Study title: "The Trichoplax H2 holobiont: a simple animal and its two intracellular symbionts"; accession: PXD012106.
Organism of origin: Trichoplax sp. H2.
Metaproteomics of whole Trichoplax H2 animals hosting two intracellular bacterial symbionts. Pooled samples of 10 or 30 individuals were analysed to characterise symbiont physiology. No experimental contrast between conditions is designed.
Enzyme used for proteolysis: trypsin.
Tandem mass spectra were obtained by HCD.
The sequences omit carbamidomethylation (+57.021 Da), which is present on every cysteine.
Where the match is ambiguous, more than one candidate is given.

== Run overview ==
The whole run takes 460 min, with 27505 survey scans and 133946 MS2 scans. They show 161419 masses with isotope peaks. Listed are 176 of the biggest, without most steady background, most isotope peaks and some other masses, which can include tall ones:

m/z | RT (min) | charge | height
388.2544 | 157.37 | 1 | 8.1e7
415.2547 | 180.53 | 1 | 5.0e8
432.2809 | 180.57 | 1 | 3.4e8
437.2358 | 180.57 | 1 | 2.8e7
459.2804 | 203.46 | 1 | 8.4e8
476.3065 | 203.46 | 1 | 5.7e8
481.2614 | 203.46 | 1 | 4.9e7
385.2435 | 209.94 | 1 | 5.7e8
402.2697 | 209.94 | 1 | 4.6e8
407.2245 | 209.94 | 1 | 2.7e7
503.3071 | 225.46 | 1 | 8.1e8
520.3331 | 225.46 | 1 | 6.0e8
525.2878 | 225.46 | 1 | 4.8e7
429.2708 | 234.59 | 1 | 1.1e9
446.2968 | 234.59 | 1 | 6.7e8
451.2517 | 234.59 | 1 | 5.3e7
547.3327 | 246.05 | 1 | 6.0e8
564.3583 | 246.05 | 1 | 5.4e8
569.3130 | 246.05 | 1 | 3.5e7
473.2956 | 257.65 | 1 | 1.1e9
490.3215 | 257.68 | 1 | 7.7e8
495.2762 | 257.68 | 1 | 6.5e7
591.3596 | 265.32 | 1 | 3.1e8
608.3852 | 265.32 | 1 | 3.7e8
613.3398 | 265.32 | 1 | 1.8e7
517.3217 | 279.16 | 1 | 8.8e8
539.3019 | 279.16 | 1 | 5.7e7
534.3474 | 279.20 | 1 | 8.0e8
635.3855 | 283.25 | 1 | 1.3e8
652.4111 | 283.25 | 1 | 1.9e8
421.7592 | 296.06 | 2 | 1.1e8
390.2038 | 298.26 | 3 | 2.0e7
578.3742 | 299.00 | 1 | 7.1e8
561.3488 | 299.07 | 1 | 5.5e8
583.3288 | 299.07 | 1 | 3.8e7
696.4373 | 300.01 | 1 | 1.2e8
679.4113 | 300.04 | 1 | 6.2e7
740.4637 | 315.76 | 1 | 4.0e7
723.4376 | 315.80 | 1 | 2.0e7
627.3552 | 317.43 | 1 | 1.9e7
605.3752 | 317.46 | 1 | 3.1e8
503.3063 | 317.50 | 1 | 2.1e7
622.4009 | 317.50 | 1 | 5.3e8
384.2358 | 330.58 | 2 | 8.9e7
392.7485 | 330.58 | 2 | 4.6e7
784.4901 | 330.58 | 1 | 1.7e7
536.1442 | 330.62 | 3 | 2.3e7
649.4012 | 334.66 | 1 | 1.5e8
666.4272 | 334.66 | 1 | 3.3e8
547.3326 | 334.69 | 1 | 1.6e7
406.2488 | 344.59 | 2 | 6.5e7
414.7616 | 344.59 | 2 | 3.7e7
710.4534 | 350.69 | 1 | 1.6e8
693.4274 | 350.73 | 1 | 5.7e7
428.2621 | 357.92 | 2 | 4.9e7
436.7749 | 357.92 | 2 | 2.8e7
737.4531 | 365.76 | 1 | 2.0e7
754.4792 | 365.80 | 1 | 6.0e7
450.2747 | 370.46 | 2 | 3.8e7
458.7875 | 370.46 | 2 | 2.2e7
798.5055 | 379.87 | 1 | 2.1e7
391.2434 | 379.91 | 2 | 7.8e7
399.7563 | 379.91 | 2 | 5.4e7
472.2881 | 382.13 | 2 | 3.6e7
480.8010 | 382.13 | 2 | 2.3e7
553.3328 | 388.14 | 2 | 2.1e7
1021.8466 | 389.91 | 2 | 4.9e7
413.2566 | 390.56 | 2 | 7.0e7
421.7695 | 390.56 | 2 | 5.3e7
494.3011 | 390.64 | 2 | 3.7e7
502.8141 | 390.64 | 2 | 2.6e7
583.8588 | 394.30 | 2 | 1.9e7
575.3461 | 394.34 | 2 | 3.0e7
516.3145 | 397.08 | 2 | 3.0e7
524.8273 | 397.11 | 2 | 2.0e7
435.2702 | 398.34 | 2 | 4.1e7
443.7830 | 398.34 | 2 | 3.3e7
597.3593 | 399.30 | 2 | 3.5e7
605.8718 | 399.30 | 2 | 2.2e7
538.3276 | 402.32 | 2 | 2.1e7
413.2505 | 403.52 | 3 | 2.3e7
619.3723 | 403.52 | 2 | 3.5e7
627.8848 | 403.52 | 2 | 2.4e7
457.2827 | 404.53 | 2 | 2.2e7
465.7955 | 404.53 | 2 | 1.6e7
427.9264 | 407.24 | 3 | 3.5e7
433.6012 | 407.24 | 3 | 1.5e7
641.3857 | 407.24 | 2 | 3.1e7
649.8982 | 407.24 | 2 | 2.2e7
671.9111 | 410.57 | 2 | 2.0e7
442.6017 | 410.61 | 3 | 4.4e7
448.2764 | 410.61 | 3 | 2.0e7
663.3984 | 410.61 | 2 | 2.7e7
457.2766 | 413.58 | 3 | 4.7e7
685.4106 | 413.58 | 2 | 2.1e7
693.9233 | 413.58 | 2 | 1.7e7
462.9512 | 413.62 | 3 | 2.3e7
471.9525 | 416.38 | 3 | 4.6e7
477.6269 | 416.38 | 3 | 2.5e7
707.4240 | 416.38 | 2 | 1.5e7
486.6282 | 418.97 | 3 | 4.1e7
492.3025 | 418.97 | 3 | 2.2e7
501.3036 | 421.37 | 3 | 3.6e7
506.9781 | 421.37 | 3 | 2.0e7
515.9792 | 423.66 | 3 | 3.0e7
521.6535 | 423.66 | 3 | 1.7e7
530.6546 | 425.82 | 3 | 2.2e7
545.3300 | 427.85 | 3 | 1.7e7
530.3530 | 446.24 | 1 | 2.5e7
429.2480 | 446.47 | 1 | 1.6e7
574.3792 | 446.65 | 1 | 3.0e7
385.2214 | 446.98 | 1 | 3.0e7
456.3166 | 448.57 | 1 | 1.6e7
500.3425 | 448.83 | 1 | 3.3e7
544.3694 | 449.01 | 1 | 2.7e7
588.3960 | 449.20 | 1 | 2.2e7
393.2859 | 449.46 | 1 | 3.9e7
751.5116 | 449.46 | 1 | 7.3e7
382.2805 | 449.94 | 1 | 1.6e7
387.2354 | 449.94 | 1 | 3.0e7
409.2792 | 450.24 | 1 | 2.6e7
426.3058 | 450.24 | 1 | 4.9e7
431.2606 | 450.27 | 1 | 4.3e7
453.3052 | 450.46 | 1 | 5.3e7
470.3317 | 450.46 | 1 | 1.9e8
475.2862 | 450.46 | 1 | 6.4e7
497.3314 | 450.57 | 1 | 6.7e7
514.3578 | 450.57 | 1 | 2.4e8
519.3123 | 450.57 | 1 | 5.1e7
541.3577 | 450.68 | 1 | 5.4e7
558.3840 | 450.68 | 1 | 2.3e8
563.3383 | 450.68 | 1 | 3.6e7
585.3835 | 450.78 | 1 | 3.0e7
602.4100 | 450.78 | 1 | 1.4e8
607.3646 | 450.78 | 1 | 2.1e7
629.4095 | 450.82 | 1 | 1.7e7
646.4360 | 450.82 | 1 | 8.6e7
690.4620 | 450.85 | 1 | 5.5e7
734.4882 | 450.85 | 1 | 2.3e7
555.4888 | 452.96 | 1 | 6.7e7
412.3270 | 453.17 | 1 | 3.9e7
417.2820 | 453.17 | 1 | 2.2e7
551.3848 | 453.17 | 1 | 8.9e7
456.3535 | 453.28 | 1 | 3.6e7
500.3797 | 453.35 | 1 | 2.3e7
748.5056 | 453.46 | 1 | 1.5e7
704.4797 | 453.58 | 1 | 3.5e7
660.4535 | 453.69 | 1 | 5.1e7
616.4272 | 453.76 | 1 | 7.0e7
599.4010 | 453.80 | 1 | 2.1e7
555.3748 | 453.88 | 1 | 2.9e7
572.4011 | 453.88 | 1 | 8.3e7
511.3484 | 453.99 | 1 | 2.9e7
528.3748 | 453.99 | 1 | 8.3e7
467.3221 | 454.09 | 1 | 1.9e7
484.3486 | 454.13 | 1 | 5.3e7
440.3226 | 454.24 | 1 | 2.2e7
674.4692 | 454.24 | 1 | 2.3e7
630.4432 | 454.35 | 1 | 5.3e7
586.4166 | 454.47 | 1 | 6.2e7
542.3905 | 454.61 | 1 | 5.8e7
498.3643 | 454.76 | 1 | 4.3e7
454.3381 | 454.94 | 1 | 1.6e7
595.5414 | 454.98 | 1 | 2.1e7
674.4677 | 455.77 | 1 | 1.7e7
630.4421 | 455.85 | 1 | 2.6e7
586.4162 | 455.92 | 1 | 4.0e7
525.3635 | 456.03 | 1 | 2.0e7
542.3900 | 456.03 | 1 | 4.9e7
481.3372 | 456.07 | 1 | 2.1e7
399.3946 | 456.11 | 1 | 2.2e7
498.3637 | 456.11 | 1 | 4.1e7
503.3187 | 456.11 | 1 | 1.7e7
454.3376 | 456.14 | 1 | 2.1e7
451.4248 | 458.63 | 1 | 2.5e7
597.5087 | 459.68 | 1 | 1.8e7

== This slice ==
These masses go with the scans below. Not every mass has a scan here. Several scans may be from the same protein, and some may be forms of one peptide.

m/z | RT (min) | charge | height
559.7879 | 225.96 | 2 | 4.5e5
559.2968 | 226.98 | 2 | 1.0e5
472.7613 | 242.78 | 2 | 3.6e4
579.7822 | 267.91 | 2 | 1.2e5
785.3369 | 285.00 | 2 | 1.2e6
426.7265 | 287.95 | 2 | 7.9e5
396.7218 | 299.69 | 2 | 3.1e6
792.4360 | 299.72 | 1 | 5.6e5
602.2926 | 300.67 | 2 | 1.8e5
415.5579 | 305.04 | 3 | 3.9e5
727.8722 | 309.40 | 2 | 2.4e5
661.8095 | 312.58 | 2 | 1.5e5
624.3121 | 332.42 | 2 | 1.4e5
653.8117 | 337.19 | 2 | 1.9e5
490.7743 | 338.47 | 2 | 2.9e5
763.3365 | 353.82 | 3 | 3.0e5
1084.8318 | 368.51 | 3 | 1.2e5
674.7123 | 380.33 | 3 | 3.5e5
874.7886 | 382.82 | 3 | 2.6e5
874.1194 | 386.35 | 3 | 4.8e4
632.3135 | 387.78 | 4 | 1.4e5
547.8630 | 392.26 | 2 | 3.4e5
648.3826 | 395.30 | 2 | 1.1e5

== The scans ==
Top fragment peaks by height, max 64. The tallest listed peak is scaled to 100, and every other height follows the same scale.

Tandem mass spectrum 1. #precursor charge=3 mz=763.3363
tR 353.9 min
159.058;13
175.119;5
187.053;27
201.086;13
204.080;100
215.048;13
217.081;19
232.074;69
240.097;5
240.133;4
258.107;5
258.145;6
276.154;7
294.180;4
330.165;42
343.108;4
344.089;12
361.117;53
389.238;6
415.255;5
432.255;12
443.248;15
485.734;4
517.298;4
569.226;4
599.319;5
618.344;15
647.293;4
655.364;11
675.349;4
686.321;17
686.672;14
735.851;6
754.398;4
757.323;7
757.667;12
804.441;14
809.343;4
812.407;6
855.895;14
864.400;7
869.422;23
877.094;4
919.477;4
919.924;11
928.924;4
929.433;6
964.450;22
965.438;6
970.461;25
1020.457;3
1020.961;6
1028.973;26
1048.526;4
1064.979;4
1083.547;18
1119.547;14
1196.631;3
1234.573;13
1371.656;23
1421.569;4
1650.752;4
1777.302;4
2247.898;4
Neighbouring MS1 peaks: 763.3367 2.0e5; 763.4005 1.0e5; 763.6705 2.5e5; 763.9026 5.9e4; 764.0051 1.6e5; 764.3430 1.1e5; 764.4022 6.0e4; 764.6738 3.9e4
ID: CAEAEQEVHDAEDSVTQLEK
How sure: 0.75
Alternative assignments: nothing close
Fragment matches: 201.09 is int AE; 204.08 is a2; 232.07 is b2; 240.10 is int EQ-H2O; 258.11 is int EQ; 258.15 is y2-H2O; 276.15 is y2; 343.11 is b3-H2O; 361.12 is b3; 389.24 is y3; 517.30 is y4; 618.34 is y5; 686.32 is y12 2+; 735.85 is y13 2+; 757.32 is p-H2O 3+; 757.67 is p-NH3 3+; 804.44 is y7; 855.90 is y15-NH3 2+; 864.40 is y15 2+; 919.48 is y8; 919.92 is y16-H2O 2+; 928.92 is y16 2+; 929.43 is y16 2+ M+1; 964.45 is y17 2+; 1020.46 is y18-NH3 2+; 1020.96 is y18-NH3 2+ M+1; 1028.97 is y18 2+; 1048.53 is y9; 1119.55 is y10; 1234.57 is y11; 1371.66 is y12

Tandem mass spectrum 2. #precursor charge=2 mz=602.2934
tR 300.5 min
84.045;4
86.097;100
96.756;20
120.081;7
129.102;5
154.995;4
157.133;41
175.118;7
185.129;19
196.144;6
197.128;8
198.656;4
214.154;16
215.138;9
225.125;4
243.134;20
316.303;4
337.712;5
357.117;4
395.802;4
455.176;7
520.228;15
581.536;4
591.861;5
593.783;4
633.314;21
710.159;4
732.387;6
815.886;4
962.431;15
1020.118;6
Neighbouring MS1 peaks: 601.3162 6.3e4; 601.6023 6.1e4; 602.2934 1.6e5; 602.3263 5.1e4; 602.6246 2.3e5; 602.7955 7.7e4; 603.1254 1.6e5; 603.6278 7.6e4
ID: QIDDVLANCR
How sure: 0.99
Alternative assignments: nothing close
Source protein: NADP-dependent oxidoreductase domain-containing protein (TRIADDRAFT_29280, B3S4W9, Trichoplax adhaerens)
Fragment matches: 84.05 is imm(Q-NH3); 86.10 is imm(L/I); 157.13 is int LA-CO; 175.12 is y1; 185.13 is int LA; 214.15 is a2; 225.13 is b2-NH3; 455.18 is b4-NH3; 520.23 is y4; 593.78 is p-NH3 2+; 633.31 is y5; 732.39 is y6; 962.43 is y8

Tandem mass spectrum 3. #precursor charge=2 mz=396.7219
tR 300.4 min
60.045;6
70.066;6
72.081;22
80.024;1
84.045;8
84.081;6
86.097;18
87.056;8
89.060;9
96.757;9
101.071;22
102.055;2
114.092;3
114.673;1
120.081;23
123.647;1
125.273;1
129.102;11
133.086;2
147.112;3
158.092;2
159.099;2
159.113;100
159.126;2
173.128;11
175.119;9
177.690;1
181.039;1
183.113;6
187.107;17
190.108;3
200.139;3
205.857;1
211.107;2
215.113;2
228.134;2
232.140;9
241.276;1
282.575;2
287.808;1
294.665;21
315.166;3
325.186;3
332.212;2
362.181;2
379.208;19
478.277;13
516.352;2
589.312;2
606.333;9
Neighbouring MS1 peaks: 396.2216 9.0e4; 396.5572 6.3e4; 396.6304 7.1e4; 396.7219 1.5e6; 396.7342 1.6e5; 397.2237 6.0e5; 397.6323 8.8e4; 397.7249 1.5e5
ID: SVQVFGR
How sure: 0.99
Alternative assignments: nothing close
Source protein: Small ribosomal subunit protein uS9 (TRIADDRAFT_35244, B3RL04, Trichoplax adhaerens)
Fragment matches: 60.05 is a1; 72.08 is imm(V); 84.05 is imm(Q-NH3); 101.07 is imm(Q); 120.08 is imm(F); 158.09 is y1-NH3; 159.11 is a2; 175.12 is y1; 187.11 is b2; 200.14 is int VQ-CO; 215.11 is y2-NH3; 228.13 is int VQ; 232.14 is y2; 315.17 is b3; 362.18 is y3-NH3; 379.21 is y3; 478.28 is y4; 589.31 is y5-NH3; 606.33 is y5

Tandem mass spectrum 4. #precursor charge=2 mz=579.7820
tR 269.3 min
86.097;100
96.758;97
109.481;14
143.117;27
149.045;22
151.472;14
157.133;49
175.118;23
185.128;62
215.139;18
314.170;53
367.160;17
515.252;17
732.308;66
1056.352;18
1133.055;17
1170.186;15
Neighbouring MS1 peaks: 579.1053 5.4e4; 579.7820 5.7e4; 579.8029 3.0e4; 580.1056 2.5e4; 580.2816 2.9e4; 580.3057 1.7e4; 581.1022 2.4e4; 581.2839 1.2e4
ID: LAEIGCGPGER
How sure: 0.99
Alternative assignments: nothing close
Source protein: Methyltransferase domain-containing protein (TRIADDRAFT_56142, B3RXA7, Trichoplax adhaerens)
Fragment matches: 86.10 is imm(L/I); 157.13 is a2; 175.12 is y1; 185.13 is b2; 314.17 is b3; 515.25 is y5; 732.31 is y7

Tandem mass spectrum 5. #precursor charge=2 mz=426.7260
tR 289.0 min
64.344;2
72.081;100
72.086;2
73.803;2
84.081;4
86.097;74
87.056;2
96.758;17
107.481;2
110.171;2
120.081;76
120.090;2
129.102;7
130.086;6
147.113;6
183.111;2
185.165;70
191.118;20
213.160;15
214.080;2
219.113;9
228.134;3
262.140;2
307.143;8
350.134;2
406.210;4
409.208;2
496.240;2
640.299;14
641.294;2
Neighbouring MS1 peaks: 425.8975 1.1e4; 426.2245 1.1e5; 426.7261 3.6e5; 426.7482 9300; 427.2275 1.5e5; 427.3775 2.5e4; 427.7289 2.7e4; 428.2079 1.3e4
ID: VLGSSFDK
How sure: 0.95
Alternative assignments: VIGSSFDK (prob. 0.05)
Source protein: Tetraspanin (TRIADDRAFT_63102, B3RRZ5, Trichoplax adhaerens)
Fragment matches (first sequence): 72.08 is imm(V); 84.08 is imm(K-NH3); 86.10 is imm(L/I); 120.08 is imm(F); 129.10 is y1-H2O; 130.09 is y1-NH3; 147.11 is y1; 185.17 is a2; 213.16 is b2; 262.14 is y2; 350.13 is int SFD; 409.21 is y3; 496.24 is y4; 640.30 is y6

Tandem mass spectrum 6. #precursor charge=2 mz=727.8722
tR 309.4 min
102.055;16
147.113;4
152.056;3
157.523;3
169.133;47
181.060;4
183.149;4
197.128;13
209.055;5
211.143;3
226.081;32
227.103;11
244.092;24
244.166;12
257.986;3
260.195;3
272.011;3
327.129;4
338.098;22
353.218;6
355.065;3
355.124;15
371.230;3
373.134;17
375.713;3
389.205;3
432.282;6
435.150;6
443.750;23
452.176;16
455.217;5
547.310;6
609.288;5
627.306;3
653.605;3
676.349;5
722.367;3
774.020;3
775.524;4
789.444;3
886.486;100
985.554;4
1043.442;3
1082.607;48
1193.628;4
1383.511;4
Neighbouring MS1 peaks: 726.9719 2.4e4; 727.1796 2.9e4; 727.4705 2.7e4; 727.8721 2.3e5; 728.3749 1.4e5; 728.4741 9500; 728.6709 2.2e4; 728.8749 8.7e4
ID: ENEPVPLEDATIK
How sure: 0.99
Alternative assignments: nothing close
Source protein: NADP-dependent oxidoreductase domain-containing protein (TRIADDRAFT_29280, B3S4W9, Trichoplax adhaerens)
Fragment matches: 102.06 is a1; 147.11 is y1; 169.13 is int PV-CO; 183.15 is int PL-CO; 197.13 is int PV; 211.14 is int PL; 226.08 is b2-H2O; 227.10 is int EP; 244.09 is b2; 260.20 is y2; 355.12 is b3-H2O; 373.13 is b3; 432.28 is y4; 443.75 is y8 2+; 452.18 is b4-H2O; 547.31 is y5; 676.35 is y6; 886.49 is y8; 985.55 is y9; 1082.61 is y10; 1193.63 is y11-H2O

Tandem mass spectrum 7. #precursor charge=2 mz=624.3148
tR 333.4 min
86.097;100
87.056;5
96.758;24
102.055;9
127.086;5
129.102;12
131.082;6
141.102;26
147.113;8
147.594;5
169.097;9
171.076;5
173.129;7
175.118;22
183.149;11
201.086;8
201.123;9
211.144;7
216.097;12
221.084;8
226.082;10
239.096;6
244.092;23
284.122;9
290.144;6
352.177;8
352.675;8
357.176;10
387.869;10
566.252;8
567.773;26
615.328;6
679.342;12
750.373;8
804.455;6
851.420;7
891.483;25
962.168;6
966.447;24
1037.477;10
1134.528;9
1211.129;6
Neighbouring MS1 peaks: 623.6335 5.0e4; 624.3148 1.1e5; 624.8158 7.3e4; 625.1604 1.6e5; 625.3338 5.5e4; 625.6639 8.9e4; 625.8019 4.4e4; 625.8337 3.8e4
ID: IPADTALFEDR
How sure: 0.99
Alternative assignments: nothing close
Source protein: Endonuclease (TRIADDRAFT_64138, B3S3V7, Trichoplax adhaerens)
Fragment matches: 86.10 is imm(L/I); 102.06 is imm(E); 141.10 is int PA-CO; 169.10 is int PA; 175.12 is y1; 183.15 is a2; 211.14 is b2; 284.12 is int PAD; 290.14 is y2; 566.25 is y4; 567.77 is y10 2+; 679.34 is y5; 750.37 is y6; 851.42 is y7; 966.45 is y8; 1037.48 is y9; 1134.53 is y10

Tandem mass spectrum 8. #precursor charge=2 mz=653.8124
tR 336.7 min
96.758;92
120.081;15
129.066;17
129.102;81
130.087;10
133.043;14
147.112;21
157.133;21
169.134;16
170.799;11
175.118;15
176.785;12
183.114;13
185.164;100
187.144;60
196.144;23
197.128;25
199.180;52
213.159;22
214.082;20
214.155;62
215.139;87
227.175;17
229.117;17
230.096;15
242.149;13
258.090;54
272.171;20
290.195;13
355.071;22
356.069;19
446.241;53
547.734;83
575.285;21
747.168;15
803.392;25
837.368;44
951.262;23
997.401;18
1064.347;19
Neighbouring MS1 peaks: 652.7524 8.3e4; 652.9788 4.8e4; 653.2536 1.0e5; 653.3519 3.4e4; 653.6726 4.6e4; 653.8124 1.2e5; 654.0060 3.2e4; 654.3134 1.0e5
ID: VLPCFDEPAMK
How sure: 0.99
Alternative assignments: nothing close
Source protein: Aminopeptidase (TRIADDRAFT_63982, B3S0G5, Trichoplax adhaerens)
Fragment matches: 120.08 is imm(F); 129.10 is y1-H2O; 130.09 is y1-NH3; 133.04 is imm(C(cam)); 147.11 is y1; 185.16 is a2; 213.16 is b2; 446.24 is y4; 547.73 is y9 2+; 575.29 is y5; 837.37 is y7; 997.40 is y8

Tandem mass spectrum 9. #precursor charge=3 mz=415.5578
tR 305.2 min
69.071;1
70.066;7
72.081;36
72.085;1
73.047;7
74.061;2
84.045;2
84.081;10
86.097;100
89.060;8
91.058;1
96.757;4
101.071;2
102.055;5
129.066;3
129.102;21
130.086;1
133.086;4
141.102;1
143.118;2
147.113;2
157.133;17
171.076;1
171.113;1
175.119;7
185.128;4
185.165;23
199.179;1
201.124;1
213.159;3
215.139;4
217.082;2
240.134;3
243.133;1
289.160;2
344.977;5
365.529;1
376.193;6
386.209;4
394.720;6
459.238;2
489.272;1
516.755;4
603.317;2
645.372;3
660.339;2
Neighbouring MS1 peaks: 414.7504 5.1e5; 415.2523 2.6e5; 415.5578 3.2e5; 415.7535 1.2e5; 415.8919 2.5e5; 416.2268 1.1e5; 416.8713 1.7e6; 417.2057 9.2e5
ID: LVDEKGNLSGGR
How sure: 0.99
Alternative assignments: nothing close
Source protein: Citrate transport protein (TRIADDRAFT_54013, B3RQV6, Trichoplax adhaerens)
Fragment matches: 72.08 is imm(V); 84.05 is imm(E-H2O); 84.08 is imm(K-NH3); 86.10 is imm(L/I); 102.06 is imm(E); 175.12 is y1; 185.17 is a2; 201.12 is int LS; 213.16 is b2; 289.16 is y3; 376.19 is y4; 386.21 is y8-NH3 2+; 394.72 is y8 2+; 459.24 is y9 2+; 489.27 is y5; 516.76 is y10 2+; 603.32 is y6; 660.34 is y7

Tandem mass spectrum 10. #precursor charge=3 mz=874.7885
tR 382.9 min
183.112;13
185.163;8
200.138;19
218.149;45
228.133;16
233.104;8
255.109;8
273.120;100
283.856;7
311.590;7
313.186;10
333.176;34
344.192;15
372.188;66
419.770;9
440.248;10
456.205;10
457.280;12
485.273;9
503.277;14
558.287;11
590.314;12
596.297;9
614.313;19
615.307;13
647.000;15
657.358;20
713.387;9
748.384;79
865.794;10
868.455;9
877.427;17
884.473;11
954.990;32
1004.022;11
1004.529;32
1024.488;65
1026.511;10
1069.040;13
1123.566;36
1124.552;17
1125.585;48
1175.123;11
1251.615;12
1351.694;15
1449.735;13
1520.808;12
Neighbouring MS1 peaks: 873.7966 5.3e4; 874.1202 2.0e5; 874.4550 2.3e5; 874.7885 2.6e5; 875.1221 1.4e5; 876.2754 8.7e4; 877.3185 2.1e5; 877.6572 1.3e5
ID: SGQVLEVN(+0.98)GSKAVVQVFEGTSGIDAK selected as M+2
How sure: 0.90
Alternative assignments: nothing close
Source protein: Vacuolar proton pump subunit B (TRIADDRAFT_32492, B3SAY3, Trichoplax adhaerens)
Fragment matches: 200.14 is y2-H2O; 218.15 is y2; 228.13 is int QV; 255.11 is b3-H2O; 273.12 is b3; 333.18 is y3; 344.19 is a4; 372.19 is b4; 457.28 is a5; 485.27 is b5; 503.28 is y5; 590.31 is y6; 596.30 is b6-H2O; 614.31 is b6; 713.39 is b7; 748.38 is y8; 868.46 is y17 2+; 877.43 is y9; 1004.02 is y20 2+; 1004.53 is y20 2+ M+1; 1024.49 is y10; 1123.57 is y11; 1251.62 is y12; 1449.74 is y14; 1520.81 is y15

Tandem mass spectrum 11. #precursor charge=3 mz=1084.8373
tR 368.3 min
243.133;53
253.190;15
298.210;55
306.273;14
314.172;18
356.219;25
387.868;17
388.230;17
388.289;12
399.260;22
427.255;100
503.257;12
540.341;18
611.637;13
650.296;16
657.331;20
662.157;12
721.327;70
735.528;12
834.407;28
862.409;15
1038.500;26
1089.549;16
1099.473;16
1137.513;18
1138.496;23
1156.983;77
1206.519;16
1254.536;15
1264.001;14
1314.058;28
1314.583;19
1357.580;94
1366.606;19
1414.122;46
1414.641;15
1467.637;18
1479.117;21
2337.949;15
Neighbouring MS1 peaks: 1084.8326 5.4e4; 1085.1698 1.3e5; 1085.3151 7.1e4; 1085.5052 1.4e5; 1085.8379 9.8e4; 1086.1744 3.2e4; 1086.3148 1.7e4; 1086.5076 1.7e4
ID: ALIELSTNVDDENDASVTEVTEEDCDKIK
How sure: 0.90
Alternative assignments: nothing close
Source protein: C2 domain-containing protein (TRIADDRAFT_58489, B3S2U9, Trichoplax adhaerens)
Fragment matches: 298.21 is b3; 356.22 is int LIE; 388.29 is y3; 399.26 is a4; 427.26 is b4; 540.34 is b5; 862.41 is y15 2+; 1137.51 is y9; 1254.54 is y22-NH3 2+; 1414.64 is b13

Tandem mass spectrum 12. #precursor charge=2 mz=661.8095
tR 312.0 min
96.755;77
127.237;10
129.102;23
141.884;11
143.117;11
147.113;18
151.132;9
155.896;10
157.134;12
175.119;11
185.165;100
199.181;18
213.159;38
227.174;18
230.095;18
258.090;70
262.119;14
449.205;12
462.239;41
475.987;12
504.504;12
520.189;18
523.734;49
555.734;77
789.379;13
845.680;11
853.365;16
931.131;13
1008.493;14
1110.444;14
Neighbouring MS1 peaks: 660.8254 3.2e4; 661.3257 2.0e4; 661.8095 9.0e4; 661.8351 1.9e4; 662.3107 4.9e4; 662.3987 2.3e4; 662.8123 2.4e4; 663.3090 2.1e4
Against scan 8, the neutral mass is about 15.99 Da heavier. Recurring here: scan 8's b2 and y1. Shifted by that mass, divided by the ion's charge: scan 8's y4 to 462.24, y7 to 853.37, y9 2+ to 555.73.
ID: VLPCFDEPAM(+15.99)K
How sure: 0.90
Alternative assignments: nothing close
Source protein: Aminopeptidase (TRIADDRAFT_63982, B3S0G5, Trichoplax adhaerens)
Fragment matches: 129.10 is y1-H2O; 147.11 is y1; 185.17 is a2; 213.16 is b2; 462.24 is y4; 520.19 is int PCFD; 523.73 is y9-CH4SO 2+; 555.73 is y9 2+; 789.38 is y7-CH4SO; 853.37 is y7; 1110.44 is y9

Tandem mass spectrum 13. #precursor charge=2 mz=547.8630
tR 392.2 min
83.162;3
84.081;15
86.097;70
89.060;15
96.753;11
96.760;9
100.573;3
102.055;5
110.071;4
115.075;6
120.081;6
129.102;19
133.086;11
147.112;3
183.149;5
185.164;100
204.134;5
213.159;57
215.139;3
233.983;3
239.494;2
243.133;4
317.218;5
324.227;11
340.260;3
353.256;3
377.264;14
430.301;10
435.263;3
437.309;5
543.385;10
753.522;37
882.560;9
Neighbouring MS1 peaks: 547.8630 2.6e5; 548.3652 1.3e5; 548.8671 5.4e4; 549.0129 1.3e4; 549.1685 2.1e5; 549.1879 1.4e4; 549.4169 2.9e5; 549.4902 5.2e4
ID: VLEPILLLGK
How sure: 0.99
Alternative assignments: nothing close
Source protein: Small ribosomal subunit protein uS9 (TRIADDRAFT_35244, B3RL04, Trichoplax adhaerens)
Fragment matches: 84.08 is imm(K-NH3); 86.10 is imm(L/I); 102.06 is imm(E); 129.10 is y1-H2O; 147.11 is y1; 185.16 is a2; 204.13 is y2; 213.16 is b2; 215.14 is int LE-CO; 243.13 is int LE; 317.22 is y3; 324.23 is int PIL; 340.26 is int ILL; 377.26 is y7 2+; 430.30 is y4; 437.31 is int PILL; 543.39 is y5; 753.52 is y7; 882.56 is y8

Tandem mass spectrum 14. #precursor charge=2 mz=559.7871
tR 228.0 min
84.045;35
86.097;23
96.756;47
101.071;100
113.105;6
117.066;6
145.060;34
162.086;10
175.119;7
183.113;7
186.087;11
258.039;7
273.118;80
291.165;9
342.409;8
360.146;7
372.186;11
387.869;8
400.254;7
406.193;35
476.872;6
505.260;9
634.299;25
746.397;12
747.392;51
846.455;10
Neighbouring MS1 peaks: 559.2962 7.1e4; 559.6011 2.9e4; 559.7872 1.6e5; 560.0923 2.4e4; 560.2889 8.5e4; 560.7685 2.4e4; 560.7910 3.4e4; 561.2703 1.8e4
ID: SGQVLEVN(+0.98)GSK
How sure: 0.98
Alternative assignments: nothing close
Source protein: Vacuolar proton pump subunit B (TRIADDRAFT_32492, B3SAY3, Trichoplax adhaerens)
Fragment matches: 84.05 is imm(E-H2O); 86.10 is imm(L/I); 101.07 is imm(Q); 117.07 is a2; 145.06 is b2; 186.09 is int GQ; 273.12 is b3; 291.17 is y3; 372.19 is b4; 406.19 is y4; 505.26 is y5; 634.30 is y6; 747.39 is y7; 846.46 is y8

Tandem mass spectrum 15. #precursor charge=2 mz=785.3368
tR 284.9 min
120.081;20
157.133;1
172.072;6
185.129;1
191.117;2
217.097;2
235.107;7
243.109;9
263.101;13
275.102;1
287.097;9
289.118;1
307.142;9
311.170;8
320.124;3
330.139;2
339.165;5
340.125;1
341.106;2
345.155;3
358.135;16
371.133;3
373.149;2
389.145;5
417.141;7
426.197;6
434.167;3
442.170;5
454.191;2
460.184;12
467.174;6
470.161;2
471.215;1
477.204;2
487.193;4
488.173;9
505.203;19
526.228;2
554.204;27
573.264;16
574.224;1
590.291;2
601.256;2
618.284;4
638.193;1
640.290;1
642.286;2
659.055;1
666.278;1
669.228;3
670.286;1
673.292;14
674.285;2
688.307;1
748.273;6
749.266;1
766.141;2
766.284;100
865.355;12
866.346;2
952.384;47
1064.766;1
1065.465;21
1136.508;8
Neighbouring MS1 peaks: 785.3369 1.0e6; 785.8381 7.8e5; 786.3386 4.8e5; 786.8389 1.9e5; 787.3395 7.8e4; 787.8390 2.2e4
ID: FDGNAISVPDSCCK
How sure: 0.99
Alternative assignments: nothing close
Source protein: Tetraspanin (TRIADDRAFT_63102, B3RRZ5, Trichoplax adhaerens)
Fragment matches: 120.08 is imm(F); 157.13 is int AI-CO; 172.07 is int GN; 185.13 is int AI; 235.11 is a2; 243.11 is int GNA; 263.10 is b2; 287.10 is int DGN; 307.14 is y2; 320.12 is b3; 358.14 is int DGNA; 417.14 is b4-NH3; 434.17 is b4; 467.17 is y3; 487.19 is b5-H2O; 488.17 is b5-NH3; 505.20 is b5; 554.20 is y4; 590.29 is a6; 601.26 is b6-NH3; 618.28 is b6; 669.23 is y5; 748.27 is y6-H2O; 749.27 is y6-NH3; 766.28 is y6; 865.36 is y7; 952.38 is y8; 1065.47 is y9; 1136.51 is y10

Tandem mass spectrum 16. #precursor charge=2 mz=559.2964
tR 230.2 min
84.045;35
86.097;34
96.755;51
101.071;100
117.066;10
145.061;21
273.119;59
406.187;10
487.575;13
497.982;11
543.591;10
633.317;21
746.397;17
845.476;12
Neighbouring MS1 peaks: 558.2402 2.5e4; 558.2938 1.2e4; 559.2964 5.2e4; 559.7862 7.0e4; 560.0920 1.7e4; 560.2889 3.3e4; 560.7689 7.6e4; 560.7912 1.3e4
Relative to scan 14, this peptide measures about 0.98 Da lighter. Shared peaks include that scan's b2 and b3. Moved by the same mass: that scan's y6 to 633.32, y7 to 746.40, y8 to 845.48.
ID: SGQVLEVNGSK
How sure: 0.90
Alternative assignments: nothing close
Source protein: Vacuolar proton pump subunit B (TRIADDRAFT_32492, B3SAY3, Trichoplax adhaerens)
Fragment matches: 84.05 is imm(E-H2O); 86.10 is imm(L/I); 101.07 is imm(Q); 117.07 is a2; 145.06 is b2; 273.12 is b3; 633.32 is y6; 746.40 is y7; 845.48 is y8

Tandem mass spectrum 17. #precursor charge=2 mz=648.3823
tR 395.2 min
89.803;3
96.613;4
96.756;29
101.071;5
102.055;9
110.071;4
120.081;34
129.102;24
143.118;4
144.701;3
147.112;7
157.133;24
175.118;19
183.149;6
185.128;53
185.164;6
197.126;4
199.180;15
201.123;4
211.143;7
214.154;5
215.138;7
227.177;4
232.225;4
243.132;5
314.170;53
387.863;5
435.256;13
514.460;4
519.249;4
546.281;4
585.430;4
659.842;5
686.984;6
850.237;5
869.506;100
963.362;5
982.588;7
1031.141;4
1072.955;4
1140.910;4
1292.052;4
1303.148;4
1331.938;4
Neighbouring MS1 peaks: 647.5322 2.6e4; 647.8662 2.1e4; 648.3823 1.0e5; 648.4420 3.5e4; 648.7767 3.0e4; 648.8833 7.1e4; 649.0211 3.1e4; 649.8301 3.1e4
ID: IAELPLLEELR
How sure: 0.99
Alternative assignments: nothing close
Source protein: DNA replication licensing factor MCM2 (TRIADDRAFT_63837, B3RUX5, Trichoplax adhaerens)
Fragment matches: 102.06 is imm(E); 157.13 is a2; 175.12 is y1; 183.15 is int LP-CO; 185.13 is b2; 199.18 is int LL-CO; 211.14 is int LP; 215.14 is int EL-CO; 227.18 is int LL; 243.13 is int EL; 314.17 is b3; 435.26 is y7 2+; 546.28 is y4; 869.51 is y7; 982.59 is y8

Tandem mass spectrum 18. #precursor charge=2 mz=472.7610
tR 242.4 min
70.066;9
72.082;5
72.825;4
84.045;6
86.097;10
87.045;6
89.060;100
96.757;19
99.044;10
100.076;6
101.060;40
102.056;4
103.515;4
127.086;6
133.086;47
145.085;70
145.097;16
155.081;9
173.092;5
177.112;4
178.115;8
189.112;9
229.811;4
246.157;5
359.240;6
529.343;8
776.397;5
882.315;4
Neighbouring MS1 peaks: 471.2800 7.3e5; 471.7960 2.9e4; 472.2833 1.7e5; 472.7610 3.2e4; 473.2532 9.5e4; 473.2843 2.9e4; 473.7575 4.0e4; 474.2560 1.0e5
ID: ATENGIIAR
How sure: 0.90
Alternative assignments: nothing close
Source protein: Aminopeptidase (TRIADDRAFT_63982, B3S0G5, Trichoplax adhaerens)
Fragment matches: 84.05 is imm(E-H2O); 86.10 is imm(L/I); 102.06 is imm(E); 145.10 is a2; 155.08 is b2-H2O; 173.09 is b2; 246.16 is y2; 359.24 is y3; 529.34 is y5

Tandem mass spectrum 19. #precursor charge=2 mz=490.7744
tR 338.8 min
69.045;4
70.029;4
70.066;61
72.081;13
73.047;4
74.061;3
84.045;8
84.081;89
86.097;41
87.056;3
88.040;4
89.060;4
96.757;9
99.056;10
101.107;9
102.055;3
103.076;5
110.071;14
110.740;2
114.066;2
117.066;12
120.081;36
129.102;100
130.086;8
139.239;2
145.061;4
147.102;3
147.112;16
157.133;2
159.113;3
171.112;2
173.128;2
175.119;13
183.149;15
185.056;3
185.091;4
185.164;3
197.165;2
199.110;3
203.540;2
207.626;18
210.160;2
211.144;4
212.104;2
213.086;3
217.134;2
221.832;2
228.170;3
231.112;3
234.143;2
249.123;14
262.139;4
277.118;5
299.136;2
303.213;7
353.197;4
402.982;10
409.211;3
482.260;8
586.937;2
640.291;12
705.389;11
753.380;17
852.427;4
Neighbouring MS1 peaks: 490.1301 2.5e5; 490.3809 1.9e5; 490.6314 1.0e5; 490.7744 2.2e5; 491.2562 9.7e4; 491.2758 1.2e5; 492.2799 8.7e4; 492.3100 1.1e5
Relative to scan 5, this peptide measures about 128.10 Da heavier. Shared peaks include that scan's y1, y2, y3 and y6.
ID: KVLGSSFDK
How sure: 0.99
Alternative assignments: nothing close
Source protein: Tetraspanin (TRIADDRAFT_63102, B3RRZ5, Trichoplax adhaerens)
Fragment matches: 72.08 is imm(V); 84.08 is imm(K-NH3); 86.10 is imm(L/I); 88.04 is imm(D); 101.11 is a1; 120.08 is imm(F); 129.10 is y1-H2O; 130.09 is y1-NH3; 147.11 is y1; 210.16 is b2-H2O; 211.14 is b2-NH3; 228.17 is b2; 262.14 is y2; 409.21 is y3; 482.26 is p-NH3 2+; 640.29 is y6; 753.38 is y7

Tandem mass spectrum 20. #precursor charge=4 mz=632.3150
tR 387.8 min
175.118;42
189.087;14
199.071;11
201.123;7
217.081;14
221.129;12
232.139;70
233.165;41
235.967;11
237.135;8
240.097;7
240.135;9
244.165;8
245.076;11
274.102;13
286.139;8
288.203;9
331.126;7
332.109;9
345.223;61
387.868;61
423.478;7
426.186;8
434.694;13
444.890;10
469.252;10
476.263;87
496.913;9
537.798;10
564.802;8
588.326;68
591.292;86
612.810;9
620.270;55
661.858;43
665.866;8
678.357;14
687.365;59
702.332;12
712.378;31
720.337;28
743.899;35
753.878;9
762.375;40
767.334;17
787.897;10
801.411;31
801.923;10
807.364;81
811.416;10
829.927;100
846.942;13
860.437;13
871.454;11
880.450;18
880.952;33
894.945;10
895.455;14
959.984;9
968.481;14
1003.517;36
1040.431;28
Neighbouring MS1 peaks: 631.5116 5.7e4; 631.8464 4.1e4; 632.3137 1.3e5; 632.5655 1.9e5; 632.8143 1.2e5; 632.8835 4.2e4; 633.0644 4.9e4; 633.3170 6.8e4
ID: KTTCEFTGDILRTPVSEDMLGR
How sure: 0.99
Alternative assignments: nothing close
Source protein: Vacuolar proton pump subunit B (TRIADDRAFT_32492, B3SAY3, Trichoplax adhaerens)
Fragment matches: 175.12 is y1; 189.09 is int SE-CO; 199.07 is int SE-H2O; 217.08 is int SE; 232.14 is y2; 245.08 is int ED; 274.10 is int TGD; 286.14 is int GDI; 332.11 is int SED; 345.22 is y3; 426.19 is b7-NH3 2+; 434.69 is b7 2+; 476.26 is y4; 591.29 is y5; 620.27 is b5; 678.36 is y12-H2O 2+; 687.37 is y12 2+; 702.33 is y6-H2O; 720.34 is y6; 743.90 is y13 2+; 762.38 is b13 2+; 767.33 is b6; 801.41 is y14 2+; 807.36 is y7; 829.93 is y15 2+; 860.44 is b15 2+; 871.45 is y16-H2O 2+; 880.45 is y16 2+; 880.95 is y16 2+ M+1; 894.95 is b16-H2O 2+; 968.48 is b17 2+; 1040.43 is b9

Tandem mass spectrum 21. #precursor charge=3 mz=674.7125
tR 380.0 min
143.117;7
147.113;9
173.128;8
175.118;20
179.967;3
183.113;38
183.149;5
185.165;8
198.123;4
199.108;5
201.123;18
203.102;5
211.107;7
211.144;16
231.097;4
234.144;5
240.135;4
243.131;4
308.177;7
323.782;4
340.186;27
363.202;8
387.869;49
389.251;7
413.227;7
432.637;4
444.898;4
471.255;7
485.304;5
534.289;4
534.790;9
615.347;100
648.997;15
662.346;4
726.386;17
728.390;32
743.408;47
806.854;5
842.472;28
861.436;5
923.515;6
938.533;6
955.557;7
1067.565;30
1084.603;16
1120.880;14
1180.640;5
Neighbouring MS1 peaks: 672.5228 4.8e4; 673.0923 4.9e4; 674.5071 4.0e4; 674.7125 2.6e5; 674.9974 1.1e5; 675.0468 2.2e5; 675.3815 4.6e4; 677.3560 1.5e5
ID: GSIKVN(+0.98)GAPLELVQPETLR
How sure: 0.95
Alternative assignments: nothing close
Source protein: Small ribosomal subunit protein uS9 (TRIADDRAFT_35244, B3RL04, Trichoplax adhaerens)
Fragment matches: 173.13 is int SI-CO; 175.12 is y1; 183.11 is int SI-H2O; 183.15 is int PL-CO; 201.12 is int SI; 203.10 is int ET-CO; 211.14 is int PL; 231.10 is int ET; 240.14 is b3-H2O; 308.18 is y5 2+; 340.19 is int PLE; 363.20 is y6-H2O 2+; 389.25 is y3; 413.23 is b9 2+; 485.30 is b5; 534.29 is b11 2+; 615.35 is y5; 726.39 is y6-NH3; 728.39 is b8; 743.41 is y6; 842.47 is y7; 938.53 is b10; 955.56 is y8; 1067.57 is b11; 1084.60 is y9; 1180.64 is b12

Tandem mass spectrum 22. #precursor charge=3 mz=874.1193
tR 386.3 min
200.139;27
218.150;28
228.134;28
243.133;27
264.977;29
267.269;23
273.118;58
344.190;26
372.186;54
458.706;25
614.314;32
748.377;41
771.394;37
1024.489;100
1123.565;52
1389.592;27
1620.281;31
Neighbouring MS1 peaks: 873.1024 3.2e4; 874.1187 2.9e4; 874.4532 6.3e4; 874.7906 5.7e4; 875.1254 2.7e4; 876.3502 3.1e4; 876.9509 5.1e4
ID: SGQVLEVN(+0.98)GSKAVVQVFEGTSGIDAK
How sure: 0.85
Alternative assignments: nothing close
Source protein: Vacuolar proton pump subunit B (TRIADDRAFT_32492, B3SAY3, Trichoplax adhaerens)
Fragment matches: 200.14 is y2-H2O; 218.15 is y2; 228.13 is int QV; 243.13 is int LE; 273.12 is b3; 344.19 is a4; 372.19 is b4; 614.31 is b6; 748.38 is y8; 1024.49 is y10; 1123.57 is y11

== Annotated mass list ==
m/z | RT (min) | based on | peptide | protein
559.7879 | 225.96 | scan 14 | SGQVLEVN(+0.98)GSK | Vacuolar proton pump subunit B (B3SAY3)
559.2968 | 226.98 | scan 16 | SGQVLEVNGSK | Vacuolar proton pump subunit B (B3SAY3)
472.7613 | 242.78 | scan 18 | ATENGIIAR | Aminopeptidase (B3S0G5)
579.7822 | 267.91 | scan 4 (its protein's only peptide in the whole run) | LAEIGCGPGER | Methyltransferase domain-containing protein (B3RXA7) (rests on one peptide)
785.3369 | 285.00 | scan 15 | FDGNAISVPDSCCK | Tetraspanin (B3RRZ5)
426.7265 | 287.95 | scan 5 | VLGSSFDK | Tetraspanin (B3RRZ5)
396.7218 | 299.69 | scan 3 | SVQVFGR | Small ribosomal subunit protein uS9 (B3RL04)
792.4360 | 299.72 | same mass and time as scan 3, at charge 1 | SVQVFGR | Small ribosomal subunit protein uS9 (B3RL04)
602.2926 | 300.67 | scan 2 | QIDDVLANCR | NADP-dependent oxidoreductase domain-containing protein (B3S4W9)
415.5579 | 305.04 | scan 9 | LVDEKGNLSGGR | Citrate transport protein (B3RQV6)
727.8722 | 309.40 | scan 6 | ENEPVPLEDATIK | NADP-dependent oxidoreductase domain-containing protein (B3S4W9)
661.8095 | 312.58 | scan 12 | VLPCFDEPAM(+15.99)K | Aminopeptidase (B3S0G5)
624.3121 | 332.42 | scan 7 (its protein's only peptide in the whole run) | IPADTALFEDR | Endonuclease (B3S3V7) (rests on one peptide)
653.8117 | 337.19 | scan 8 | VLPCFDEPAMK | Aminopeptidase (B3S0G5)
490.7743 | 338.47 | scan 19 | KVLGSSFDK | Tetraspanin (B3RRZ5)
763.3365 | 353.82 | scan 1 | CAEAEQEVHDAEDSVTQLEK (uncertain) | -
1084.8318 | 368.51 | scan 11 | ALIELSTNVDDENDASVTEVTEEDCDKIK | C2 domain-containing protein (B3S2U9)
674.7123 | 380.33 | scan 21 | GSIKVN(+0.98)GAPLELVQPETLR | Small ribosomal subunit protein uS9 (B3RL04)
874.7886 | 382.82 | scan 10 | SGQVLEVN(+0.98)GSKAVVQVFEGTSGIDAK selected as M+2 | Vacuolar proton pump subunit B (B3SAY3)
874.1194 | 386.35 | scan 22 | SGQVLEVN(+0.98)GSKAVVQVFEGTSGIDAK | Vacuolar proton pump subunit B (B3SAY3)
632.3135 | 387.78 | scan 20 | KTTCEFTGDILRTPVSEDMLGR | Vacuolar proton pump subunit B (B3SAY3)
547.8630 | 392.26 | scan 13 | VLEPILLLGK | Small ribosomal subunit protein uS9 (B3RL04)
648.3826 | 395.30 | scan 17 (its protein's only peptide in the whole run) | IAELPLLEELR | DNA replication licensing factor MCM2 (B3RUX5) (rests on one peptide)

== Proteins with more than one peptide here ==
- Scans 2 and 6: 2 peptides of NADP-dependent oxidoreductase domain-containing protein (TRIADDRAFT_29280, B3S4W9, Trichoplax adhaerens). These scans cover residues 169-178 and 224-236 of its 326 residues.
- Scans 3, 13 and 21: 3 peptides of Small ribosomal subunit protein uS9 (TRIADDRAFT_35244, B3RL04, Trichoplax adhaerens). These scans cover residues 4-10, 25-43 and 46-55 of its 141 residues.
- Scans 5, 15 and 19: 3 peptides of Tetraspanin (TRIADDRAFT_63102, B3RRZ5, Trichoplax adhaerens). These scans cover residues 113-121 and 161-174 of its 246 residues.
- Scans 8, 12 and 18: 2 peptides of Aminopeptidase (TRIADDRAFT_63982, B3S0G5, Trichoplax adhaerens). These scans cover residues 247-257 and 946-954 of its 976 residues.
- Scans 10, 14, 16, 20 and 22: 3 peptides of Vacuolar proton pump subunit B (TRIADDRAFT_32492, B3SAY3, Trichoplax adhaerens). These scans cover residues 62-109 of its 496 residues.